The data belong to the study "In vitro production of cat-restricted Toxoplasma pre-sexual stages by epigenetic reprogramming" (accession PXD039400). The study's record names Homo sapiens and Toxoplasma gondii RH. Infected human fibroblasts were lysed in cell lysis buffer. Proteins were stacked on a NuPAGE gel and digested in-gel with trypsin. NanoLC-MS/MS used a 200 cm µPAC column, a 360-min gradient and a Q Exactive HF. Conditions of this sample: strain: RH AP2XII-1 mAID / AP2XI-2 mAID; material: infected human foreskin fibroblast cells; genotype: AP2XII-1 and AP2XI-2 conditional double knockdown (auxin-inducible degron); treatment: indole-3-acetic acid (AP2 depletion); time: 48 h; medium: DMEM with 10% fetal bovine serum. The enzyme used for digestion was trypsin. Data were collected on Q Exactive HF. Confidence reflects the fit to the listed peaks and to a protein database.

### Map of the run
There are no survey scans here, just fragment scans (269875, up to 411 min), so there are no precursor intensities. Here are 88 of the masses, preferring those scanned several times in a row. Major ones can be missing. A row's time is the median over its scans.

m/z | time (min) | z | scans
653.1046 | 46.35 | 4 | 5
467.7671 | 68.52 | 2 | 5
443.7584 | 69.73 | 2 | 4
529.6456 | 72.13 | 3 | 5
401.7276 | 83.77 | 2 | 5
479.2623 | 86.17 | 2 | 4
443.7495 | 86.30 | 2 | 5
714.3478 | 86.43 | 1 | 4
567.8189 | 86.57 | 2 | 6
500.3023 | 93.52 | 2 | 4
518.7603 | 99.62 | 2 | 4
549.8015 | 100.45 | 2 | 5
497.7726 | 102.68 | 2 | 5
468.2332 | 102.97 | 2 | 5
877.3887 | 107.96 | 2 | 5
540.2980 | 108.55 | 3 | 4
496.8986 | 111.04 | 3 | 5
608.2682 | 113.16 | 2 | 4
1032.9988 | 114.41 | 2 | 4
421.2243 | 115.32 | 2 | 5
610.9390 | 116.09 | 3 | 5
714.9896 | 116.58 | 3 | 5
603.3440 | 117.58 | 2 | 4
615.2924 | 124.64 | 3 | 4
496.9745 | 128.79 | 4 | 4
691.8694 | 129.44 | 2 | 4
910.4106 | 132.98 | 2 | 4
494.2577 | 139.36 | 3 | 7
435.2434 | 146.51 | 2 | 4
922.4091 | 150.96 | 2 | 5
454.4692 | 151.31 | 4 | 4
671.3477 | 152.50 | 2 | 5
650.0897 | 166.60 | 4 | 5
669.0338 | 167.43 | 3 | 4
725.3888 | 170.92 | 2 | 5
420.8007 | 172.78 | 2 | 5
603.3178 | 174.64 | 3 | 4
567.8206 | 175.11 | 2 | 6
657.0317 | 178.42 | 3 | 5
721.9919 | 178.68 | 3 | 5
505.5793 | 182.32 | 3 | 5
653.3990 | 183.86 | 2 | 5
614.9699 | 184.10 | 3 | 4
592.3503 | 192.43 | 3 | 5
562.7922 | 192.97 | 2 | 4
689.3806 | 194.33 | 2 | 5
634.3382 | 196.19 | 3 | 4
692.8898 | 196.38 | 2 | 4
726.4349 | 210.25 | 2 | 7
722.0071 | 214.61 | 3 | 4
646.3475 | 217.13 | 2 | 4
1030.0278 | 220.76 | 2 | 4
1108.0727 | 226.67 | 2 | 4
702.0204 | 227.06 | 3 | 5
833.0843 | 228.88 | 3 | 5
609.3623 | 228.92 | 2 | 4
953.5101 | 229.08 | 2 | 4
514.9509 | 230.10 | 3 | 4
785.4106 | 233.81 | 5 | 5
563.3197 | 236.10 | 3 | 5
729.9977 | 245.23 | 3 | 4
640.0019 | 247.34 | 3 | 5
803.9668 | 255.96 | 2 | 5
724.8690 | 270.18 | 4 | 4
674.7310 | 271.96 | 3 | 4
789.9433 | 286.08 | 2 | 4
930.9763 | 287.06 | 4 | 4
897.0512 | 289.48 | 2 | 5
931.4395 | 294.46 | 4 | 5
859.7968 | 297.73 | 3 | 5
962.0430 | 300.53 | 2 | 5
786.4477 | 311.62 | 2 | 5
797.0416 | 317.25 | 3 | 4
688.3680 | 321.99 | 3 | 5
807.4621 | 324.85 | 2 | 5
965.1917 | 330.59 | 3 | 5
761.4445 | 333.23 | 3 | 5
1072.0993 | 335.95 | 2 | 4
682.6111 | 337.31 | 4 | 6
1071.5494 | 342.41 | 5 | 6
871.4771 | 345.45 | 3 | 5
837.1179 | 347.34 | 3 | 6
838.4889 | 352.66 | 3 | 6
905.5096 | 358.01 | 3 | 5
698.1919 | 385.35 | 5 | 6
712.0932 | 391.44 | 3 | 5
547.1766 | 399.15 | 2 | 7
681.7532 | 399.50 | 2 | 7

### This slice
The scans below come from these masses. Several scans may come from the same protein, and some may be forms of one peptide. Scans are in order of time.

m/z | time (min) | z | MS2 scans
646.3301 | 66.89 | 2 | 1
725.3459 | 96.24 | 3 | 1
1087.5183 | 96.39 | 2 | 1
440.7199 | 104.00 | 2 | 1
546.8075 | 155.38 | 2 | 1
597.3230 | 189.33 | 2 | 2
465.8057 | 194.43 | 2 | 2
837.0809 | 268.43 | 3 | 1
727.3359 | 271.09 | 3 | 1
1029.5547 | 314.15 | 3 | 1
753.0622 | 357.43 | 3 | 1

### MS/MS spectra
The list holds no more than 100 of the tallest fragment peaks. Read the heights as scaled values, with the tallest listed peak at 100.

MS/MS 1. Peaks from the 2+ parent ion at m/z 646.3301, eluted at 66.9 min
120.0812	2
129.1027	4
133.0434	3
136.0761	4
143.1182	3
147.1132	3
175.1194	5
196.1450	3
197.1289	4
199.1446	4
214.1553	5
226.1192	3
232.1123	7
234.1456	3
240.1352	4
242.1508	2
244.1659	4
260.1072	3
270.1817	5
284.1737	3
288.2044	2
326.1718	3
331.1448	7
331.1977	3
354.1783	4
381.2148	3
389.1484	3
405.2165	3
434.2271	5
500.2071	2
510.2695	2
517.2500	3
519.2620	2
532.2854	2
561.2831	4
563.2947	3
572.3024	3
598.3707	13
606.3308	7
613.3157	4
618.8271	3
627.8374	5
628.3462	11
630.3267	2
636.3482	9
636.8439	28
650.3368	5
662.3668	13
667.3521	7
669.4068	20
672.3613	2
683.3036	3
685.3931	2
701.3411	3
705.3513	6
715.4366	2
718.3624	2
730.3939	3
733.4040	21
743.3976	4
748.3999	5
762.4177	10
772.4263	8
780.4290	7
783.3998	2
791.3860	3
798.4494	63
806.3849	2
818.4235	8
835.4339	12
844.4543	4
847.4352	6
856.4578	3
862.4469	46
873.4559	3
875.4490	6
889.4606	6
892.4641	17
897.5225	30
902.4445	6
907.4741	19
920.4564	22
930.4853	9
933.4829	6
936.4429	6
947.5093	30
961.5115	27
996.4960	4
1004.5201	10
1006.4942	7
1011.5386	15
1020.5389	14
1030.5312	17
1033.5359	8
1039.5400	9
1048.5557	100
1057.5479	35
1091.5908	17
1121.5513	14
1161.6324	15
Peak annotations: 175.1194 is y1 +R, 288.2044 is y2 +L, 662.3668 is y6, 733.4040 is y7 +A, 862.4469 is y8 +E, 961.5115 is y9 +V, 1121.5513 is y10 +C[Carbamidomethyl], 561.2831 is y10^2, 331.1448 is b3 +AVC[Carbamidomethyl], 598.3707 is y6-CH4SO, 669.4068 is y7-CH4SO, 798.4494 is y8-CH4SO, 897.5225 is y9-CH4SO, 1057.5479 is y10-CH4SO, 143.1182 is a2, 133.0434 is immonium C(cam)
Potential peptides:
1) AVC[Carbamidomethyl]VEAGM[Oxidation]VALR (firm)
From: 26S protease regulatory subunit 6a, putative (BN1205_007470, A0A125YWY4, Toxoplasma gondii)

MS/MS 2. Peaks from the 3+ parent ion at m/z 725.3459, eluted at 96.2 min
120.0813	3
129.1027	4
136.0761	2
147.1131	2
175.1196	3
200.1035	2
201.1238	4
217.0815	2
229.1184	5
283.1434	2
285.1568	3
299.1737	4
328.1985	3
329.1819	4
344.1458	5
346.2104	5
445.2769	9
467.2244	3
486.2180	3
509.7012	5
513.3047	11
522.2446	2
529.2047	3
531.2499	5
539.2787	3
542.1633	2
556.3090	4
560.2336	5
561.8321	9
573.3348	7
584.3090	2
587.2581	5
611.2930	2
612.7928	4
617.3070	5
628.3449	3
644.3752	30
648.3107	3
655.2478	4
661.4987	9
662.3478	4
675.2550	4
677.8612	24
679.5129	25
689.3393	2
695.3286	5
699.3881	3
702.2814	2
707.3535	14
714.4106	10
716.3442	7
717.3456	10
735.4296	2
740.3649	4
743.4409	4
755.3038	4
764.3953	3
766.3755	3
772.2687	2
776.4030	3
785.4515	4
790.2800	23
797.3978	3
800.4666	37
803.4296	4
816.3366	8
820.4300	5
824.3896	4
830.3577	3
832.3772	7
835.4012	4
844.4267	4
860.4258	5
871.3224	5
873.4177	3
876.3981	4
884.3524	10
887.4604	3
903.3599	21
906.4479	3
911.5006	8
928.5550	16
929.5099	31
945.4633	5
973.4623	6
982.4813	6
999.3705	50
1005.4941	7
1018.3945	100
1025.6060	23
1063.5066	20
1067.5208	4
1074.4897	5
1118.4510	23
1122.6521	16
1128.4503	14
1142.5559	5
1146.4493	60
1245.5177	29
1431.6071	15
Peak annotations: 147.1131 is y1 +K, 346.2104 is y3 +QA, 445.2769 is y4 +V, 573.3348 is y5 +Q, 644.3752 is y6 +A, 743.4409 is y7 +V, 800.4666 is y8 +G, 929.5099 is y9 +E, 755.3038 is b7, 884.3524 is b8 +E, 999.3705 is b9 +D, 1146.4493 is b10 +F, 1245.5177 is b11 +V, 1431.6071 is b13 +EG, 129.1027 is y1-H2O, 201.1238 is y2-NH3, 328.1985 is y3-H2O, 329.1819 is y3-NH3, 556.3090 is y5-NH3, 911.5006 is y9-H2O, 906.4479 is y16-H2O^2, 1128.4503 is b10-H2O, 1118.4510 is a10, 299.1737 is VAQ internal, 529.2047 is HEDF internal, 542.1633 is C[Carbamidomethyl]HED internal, 120.0813 is immonium F
Potential peptides:
1) GASELC[Carbamidomethyl]HEDFVEGVAQVQAK (firm)
From: 26S protease regulatory subunit 6a, putative (BN1205_007470, A0A125YWY4, Toxoplasma gondii)

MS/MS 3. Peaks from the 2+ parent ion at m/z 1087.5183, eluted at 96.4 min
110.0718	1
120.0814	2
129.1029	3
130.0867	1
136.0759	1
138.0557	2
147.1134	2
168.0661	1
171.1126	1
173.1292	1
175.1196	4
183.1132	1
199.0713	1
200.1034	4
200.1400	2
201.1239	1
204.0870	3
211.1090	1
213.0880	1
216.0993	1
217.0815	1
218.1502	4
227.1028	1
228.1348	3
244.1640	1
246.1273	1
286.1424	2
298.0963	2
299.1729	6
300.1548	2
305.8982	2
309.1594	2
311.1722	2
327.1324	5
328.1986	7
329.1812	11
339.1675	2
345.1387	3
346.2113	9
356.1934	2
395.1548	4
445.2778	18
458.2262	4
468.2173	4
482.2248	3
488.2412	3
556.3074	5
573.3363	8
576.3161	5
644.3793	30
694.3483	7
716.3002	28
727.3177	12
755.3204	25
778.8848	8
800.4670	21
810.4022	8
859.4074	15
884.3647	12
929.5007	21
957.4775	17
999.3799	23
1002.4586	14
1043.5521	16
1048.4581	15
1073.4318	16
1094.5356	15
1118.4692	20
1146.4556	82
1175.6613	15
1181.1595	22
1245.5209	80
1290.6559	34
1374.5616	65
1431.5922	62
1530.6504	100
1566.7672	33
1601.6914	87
Same neutral mass as scan 2, at another charge and at about the same time. The peaks in common include scan 2's b13, y1, y3, y4, y5, y6, y8 and y9.
Peak annotations: 147.1134 is y1 +K, 218.1502 is y2 +A, 346.2113 is y3 +Q, 445.2778 is y4 +V, 573.3363 is y5 +Q, 644.3793 is y6 +A, 800.4670 is y8 +GV, 929.5007 is y9 +E, 1175.6613 is y11 +FV, 1290.6559 is y12 +D, 778.8848 is y14^2 +HE, 216.0993 is b3 +GAS, 345.1387 is b4 +E, 458.2262 is b5 +L, 755.3204 is b7 +C[Carbamidomethyl]H, 884.3647 is b8 +E, 999.3799 is b9 +D, 1146.4556 is b10 +F, 1245.5209 is b11 +V, 1374.5616 is b12 +E, 1431.5922 is b13 +G, 716.3002 is b13^2, 1530.6504 is b14 +V, 1601.6914 is b15 +A, 129.1029 is y1-H2O, 130.0867 is y1-NH3, 200.1400 is y2-H2O, 201.1239 is y2-NH3, 328.1986 is y3-H2O, 329.1812 is y3-NH3, 556.3074 is y5-NH3, 327.1324 is b4-H2O, 727.3177 is a7, 171.1126 is VA internal, 199.0713 is SE-H2O internal, 200.1034 is AQ internal, 217.0815 is SE internal, 228.1348 is QV internal, 286.1424 is VEG internal, 298.0963 is C[Carbamidomethyl]H internal, 299.1729 is VAQ internal, 356.1934 is QVQ internal, 110.0718 is immonium H, 120.0814 is immonium F
Potential peptides:
1) GASELC[Carbamidomethyl]HEDFVEGVAQVQAK (firm)
From: 26S protease regulatory subunit 6a, putative (BN1205_007470, A0A125YWY4, Toxoplasma gondii)

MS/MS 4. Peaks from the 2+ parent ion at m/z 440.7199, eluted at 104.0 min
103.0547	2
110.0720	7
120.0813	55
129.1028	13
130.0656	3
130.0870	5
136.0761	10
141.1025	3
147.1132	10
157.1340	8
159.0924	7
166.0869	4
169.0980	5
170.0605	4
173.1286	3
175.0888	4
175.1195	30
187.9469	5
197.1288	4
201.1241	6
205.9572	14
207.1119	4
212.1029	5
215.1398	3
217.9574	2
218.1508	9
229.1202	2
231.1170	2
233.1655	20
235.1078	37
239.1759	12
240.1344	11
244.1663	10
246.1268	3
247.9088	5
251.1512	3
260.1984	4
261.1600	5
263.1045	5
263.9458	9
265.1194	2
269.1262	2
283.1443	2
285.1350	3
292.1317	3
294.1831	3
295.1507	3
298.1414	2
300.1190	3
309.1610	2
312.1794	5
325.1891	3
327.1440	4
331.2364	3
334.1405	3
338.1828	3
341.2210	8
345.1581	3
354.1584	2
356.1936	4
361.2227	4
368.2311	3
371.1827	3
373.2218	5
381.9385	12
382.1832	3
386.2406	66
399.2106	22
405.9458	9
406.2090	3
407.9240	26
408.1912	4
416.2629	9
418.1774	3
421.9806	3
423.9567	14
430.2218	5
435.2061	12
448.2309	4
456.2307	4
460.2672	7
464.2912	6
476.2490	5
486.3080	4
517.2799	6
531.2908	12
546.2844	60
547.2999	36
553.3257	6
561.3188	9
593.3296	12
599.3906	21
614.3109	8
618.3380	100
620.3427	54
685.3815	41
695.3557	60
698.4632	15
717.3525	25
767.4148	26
Peak annotations: 175.1195 is y1 +R, 460.2672 is y3 +WV, 547.2999 is y4 +S, 618.3380 is y5 +A, 263.1045 is b2 +DF, 334.1405 is b3 +A, 235.1078 is a2, 327.1440 is ASW-H2O internal, 345.1581 is ASW internal, 120.0813 is immonium F, 159.0924 is immonium W
Potential peptides:
1) DFASWVR (good)
From: Uncharacterized protein (BN1205_025620, A0A0F7UWX9, Toxoplasma gondii)

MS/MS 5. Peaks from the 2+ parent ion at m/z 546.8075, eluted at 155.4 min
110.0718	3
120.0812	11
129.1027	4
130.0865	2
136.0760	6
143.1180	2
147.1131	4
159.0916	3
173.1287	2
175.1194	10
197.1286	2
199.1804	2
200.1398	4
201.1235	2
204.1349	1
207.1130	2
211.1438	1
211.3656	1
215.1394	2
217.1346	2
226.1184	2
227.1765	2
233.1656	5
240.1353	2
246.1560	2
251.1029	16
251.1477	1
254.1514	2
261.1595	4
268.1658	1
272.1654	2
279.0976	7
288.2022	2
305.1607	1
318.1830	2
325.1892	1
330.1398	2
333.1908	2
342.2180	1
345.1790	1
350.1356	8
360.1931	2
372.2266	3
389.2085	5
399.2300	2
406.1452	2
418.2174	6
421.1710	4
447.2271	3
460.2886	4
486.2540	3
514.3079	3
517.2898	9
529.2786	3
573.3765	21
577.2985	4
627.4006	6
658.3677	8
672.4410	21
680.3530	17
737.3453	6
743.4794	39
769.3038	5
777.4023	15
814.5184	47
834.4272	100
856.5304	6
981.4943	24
Peak annotations: 175.1194 is y1 +R, 288.2022 is y2 +L, 460.2886 is y4 +TA, 573.3765 is y5 +L, 672.4410 is y6 +V, 743.4794 is y7 +A, 814.5184 is y8 +A, 279.0976 is b2 +DY, 350.1356 is b3 +A, 421.1710 is b4 +A, 342.2180 is y3-NH3, 251.1029 is a2, 136.0760 is immonium Y
Potential peptides:
1) DYAAVLTALR (firm)
From: Uncharacterized protein (BN1205_025620, A0A0F7UWX9, Toxoplasma gondii)

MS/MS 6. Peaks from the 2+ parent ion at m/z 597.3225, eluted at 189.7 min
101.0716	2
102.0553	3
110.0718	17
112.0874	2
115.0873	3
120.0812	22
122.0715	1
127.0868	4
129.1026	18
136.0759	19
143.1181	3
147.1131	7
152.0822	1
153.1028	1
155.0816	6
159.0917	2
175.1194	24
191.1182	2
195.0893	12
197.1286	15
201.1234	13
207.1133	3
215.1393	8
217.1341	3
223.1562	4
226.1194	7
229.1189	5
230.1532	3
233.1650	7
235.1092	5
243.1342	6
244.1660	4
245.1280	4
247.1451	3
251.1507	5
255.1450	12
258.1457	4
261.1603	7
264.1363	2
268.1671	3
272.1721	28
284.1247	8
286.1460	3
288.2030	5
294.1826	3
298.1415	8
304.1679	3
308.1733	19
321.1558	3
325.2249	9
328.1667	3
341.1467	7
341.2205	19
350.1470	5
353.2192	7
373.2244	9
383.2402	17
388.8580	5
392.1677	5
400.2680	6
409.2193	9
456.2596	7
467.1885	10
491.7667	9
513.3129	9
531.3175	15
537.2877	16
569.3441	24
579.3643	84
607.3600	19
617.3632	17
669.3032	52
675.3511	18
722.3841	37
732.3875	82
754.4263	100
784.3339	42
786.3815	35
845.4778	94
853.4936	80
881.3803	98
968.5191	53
Peak annotations: 175.1194 is y1 +R, 409.2193 is y3 +FS, 607.3600 is y5 +VV, 754.4263 is y6 +F, 853.4936 is y7 +V, 968.5191 is y8 +D, 155.0816 is b2 +GP, 226.1194 is b3 +A, 341.1467 is b4 +D, 245.1280 is y2-NH3, 127.0868 is a2, 284.1247 is PAD internal, 112.0874 is immonium R-NH3, 120.0812 is immonium F
Potential peptides:
1) GPADVFVVFSR (firm)
From: ATP-dependent (S)-NAD(P)H-hydrate dehydratase (TGRH88_071810, A0A7J6K4J6, Toxoplasma gondii)

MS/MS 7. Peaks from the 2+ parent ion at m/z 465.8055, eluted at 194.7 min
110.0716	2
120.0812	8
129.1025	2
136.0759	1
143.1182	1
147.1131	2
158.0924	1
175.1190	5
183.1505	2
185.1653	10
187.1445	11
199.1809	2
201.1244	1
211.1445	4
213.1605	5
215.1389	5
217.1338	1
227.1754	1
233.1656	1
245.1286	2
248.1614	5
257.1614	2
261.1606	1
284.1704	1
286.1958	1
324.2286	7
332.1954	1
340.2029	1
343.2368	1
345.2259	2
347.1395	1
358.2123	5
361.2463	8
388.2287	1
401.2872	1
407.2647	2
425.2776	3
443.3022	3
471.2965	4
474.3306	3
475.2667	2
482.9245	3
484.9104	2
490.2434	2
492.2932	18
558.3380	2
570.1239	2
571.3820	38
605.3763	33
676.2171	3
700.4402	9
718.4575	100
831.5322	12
Peak annotations: 147.1131 is y1 +K, 248.1614 is y2 +T, 361.2463 is y3 +L, 474.3306 is y4 +L, 571.3820 is y5 +P, 286.1958 is y5^2, 718.4575 is y6 +F, 831.5322 is y7 +L, 213.1605 is b2 +VL, 129.1025 is y1-H2O, 343.2368 is y3-H2O, 700.4402 is y6-H2O, 407.2647 is y7-H2O^2, 185.1653 is a2, 183.1505 is PL-CO internal, 187.1445 is LT-CO internal, 199.1809 is LL-CO internal, 211.1445 is PL internal, 215.1389 is LT internal, 217.1338 is FP-CO internal, 227.1754 is LL internal, 233.1656 is LF-CO internal, 245.1286 is FP internal, 261.1606 is LF internal, 324.2286 is PLL internal, 358.2123 is LFP internal, 425.2776 is PLLT internal, 471.2965 is LFPL internal, 120.0812 is immonium F
Potential peptides:
1) VLFPLLTK (firm)
From: Golgi-specific brefeldin A-resistance guanine nucleotide exchange factor 1 (GBF1, Q92538, Homo sapiens)

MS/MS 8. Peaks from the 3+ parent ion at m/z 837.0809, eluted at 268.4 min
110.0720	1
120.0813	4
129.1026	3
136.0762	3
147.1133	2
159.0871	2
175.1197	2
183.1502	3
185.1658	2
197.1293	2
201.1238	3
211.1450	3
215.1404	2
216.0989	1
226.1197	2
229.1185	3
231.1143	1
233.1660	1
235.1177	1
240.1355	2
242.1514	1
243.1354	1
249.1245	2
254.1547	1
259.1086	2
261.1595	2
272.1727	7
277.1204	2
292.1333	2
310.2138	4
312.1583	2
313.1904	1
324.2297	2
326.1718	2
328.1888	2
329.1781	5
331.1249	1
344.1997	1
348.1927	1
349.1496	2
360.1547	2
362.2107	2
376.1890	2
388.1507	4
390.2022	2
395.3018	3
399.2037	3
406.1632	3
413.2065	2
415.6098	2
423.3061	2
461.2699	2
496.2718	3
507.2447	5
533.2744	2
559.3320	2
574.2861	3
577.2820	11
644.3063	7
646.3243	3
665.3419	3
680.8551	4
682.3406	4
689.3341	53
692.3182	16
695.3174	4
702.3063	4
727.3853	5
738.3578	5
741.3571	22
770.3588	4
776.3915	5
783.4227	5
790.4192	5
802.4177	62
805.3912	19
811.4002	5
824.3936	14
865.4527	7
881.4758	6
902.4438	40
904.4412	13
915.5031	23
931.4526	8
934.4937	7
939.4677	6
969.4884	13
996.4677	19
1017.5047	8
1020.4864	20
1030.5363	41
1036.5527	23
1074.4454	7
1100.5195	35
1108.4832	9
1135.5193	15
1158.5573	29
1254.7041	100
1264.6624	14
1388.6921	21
Peak annotations: 147.1133 is y1 +K, 261.1595 is y2 +N, 348.1927 is y3 +S, 461.2699 is y4 +L, 805.3912 is y7 +C[Carbamidomethyl]SP, 902.4438 is y8 +P, 1030.5363 is y9 +K, 811.4002 is y14^2, 939.4677 is y17^2 +QGA, 277.1204 is b2 +EF, 406.1632 is b3 +E, 129.1026 is y1-H2O, 259.1086 is b2-H2O, 388.1507 is b3-H2O, 1017.5047 is b9-H2O, 249.1245 is a2, 120.0813 is immonium F
Potential peptides:
1) EFELLQGAFDSLEKPC[Carbamidomethyl]SPLSNK (firm)
From: ATP-dependent (S)-NAD(P)H-hydrate dehydratase (TGRH88_071810, A0A7J6K4J6, Toxoplasma gondii)

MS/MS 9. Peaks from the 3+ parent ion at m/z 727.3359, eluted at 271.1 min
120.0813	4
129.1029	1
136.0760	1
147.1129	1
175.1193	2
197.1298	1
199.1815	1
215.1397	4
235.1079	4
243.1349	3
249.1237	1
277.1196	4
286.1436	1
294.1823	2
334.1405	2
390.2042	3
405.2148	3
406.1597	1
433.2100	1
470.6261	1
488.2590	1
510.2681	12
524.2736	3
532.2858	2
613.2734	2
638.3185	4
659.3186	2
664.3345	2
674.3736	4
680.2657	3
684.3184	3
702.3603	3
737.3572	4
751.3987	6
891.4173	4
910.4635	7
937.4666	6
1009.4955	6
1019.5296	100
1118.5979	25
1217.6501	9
Peak annotations: no assignments
Potential peptides: no peptide assigned

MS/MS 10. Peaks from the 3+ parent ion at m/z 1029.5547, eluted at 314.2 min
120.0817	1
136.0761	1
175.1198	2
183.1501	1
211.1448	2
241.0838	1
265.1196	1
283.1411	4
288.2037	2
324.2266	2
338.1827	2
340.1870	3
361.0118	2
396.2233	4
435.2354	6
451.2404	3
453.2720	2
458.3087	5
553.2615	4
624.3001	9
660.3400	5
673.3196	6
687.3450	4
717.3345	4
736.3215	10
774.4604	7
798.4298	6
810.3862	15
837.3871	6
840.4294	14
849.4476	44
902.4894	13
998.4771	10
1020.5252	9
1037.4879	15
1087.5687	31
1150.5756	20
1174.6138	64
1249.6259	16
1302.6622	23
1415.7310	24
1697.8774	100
Peak annotations: 175.1198 is y1 +R, 458.3087 is y4 +ALV, 902.4894 is y8, 1087.5687 is y10 +GQ, 1174.6138 is y11 +S, 1302.6622 is y12 +Q, 1415.7310 is y13 +L, 1697.8774 is y16 +PGQ, 849.4476 is y16^2, 265.1196 is b2 +TY, 798.4298 is y7-NH3, 840.4294 is y16-H2O^2, 673.3196 is b6-H2O, 183.1501 is PI-CO internal, 211.1448 is PI internal, 283.1411 is PGQ internal, 324.2266 is PIL internal, 340.1870 is PEL internal, 396.2233 is LPGQ internal, 453.2720 is PELI internal, 136.0761 is immonium Y
Potential peptides:
1) TYSPELIVYPILPGQLQSGQSLEDALVR (good)
From: ATP-dependent (S)-NAD(P)H-hydrate dehydratase (TGRH88_071810, A0A7J6K4J6, Toxoplasma gondii)

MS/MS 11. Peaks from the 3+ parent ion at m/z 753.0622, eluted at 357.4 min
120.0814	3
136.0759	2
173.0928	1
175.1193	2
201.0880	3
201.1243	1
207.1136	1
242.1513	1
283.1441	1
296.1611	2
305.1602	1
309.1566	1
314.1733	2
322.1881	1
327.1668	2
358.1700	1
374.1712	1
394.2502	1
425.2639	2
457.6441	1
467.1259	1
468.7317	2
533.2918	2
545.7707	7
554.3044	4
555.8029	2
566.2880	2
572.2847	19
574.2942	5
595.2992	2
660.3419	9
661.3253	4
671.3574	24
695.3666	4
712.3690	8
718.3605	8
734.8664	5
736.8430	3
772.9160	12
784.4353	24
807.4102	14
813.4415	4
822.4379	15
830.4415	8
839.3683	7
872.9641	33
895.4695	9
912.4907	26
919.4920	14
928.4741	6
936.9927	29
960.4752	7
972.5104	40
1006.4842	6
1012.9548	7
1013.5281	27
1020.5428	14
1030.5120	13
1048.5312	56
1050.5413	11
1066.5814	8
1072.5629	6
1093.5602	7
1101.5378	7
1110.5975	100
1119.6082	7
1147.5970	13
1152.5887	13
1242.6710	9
Peak annotations: 660.3419 is y6, 1050.5413 is y9 +QVY, 1147.5970 is y10 +P, 574.2942 is y10^2, 201.1243 is b2 +SI, 1110.5975 is b11, 555.8029 is b11^2, 394.2502 is y4-H2O, 1093.5602 is b11-NH3, 283.1441 is GPQ internal, 136.0759 is immonium Y
Potential peptides:
1) SISKPEGTPRGPQVYTM[Oxidation]APPK (speculative)

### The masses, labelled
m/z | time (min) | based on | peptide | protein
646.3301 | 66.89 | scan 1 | AVC[Carbamidomethyl]VEAGM[Oxidation]VALR | 26S protease regulatory subunit 6a, putative (A0A125YWY4)
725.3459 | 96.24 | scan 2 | GASELC[Carbamidomethyl]HEDFVEGVAQVQAK | 26S protease regulatory subunit 6a, putative (A0A125YWY4)
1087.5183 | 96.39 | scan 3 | GASELC[Carbamidomethyl]HEDFVEGVAQVQAK | 26S protease regulatory subunit 6a, putative (A0A125YWY4)
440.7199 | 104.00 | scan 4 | DFASWVR | Uncharacterized protein (A0A0F7UWX9)
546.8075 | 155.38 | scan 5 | DYAAVLTALR | Uncharacterized protein (A0A0F7UWX9)
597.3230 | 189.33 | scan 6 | GPADVFVVFSR | ATP-dependent (S)-NAD(P)H-hydrate dehydratase (A0A7J6K4J6)
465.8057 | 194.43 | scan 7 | VLFPLLTK | GBF1
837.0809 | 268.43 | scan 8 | EFELLQGAFDSLEKPC[Carbamidomethyl]SPLSNK | ATP-dependent (S)-NAD(P)H-hydrate dehydratase (A0A7J6K4J6)
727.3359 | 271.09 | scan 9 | unknown | -
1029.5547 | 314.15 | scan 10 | TYSPELIVYPILPGQLQSGQSLEDALVR | ATP-dependent (S)-NAD(P)H-hydrate dehydratase (A0A7J6K4J6)
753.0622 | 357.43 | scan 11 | SISKPEGTPRGPQVYTM[Oxidation]APPK (only a guess) | -

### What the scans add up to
- Scans 1, 2 and 3: 2 peptides of 26S protease regulatory subunit 6a, putative (BN1205_007470, A0A125YWY4, Toxoplasma gondii). These scans cover residues 386-397 and 399-418 of its 427 residues.
- Scans 4 and 5: 2 peptides of Uncharacterized protein (BN1205_025620, A0A0F7UWX9, Toxoplasma gondii). These scans cover residues 443-452 and 737-743 of its 1090 residues.
- Scans 6, 8 and 10: 3 peptides of ATP-dependent (S)-NAD(P)H-hydrate dehydratase (TGRH88_071810, A0A7J6K4J6, Toxoplasma gondii). These scans cover residues 90-117, 224-245 and 347-357 of its 508 residues.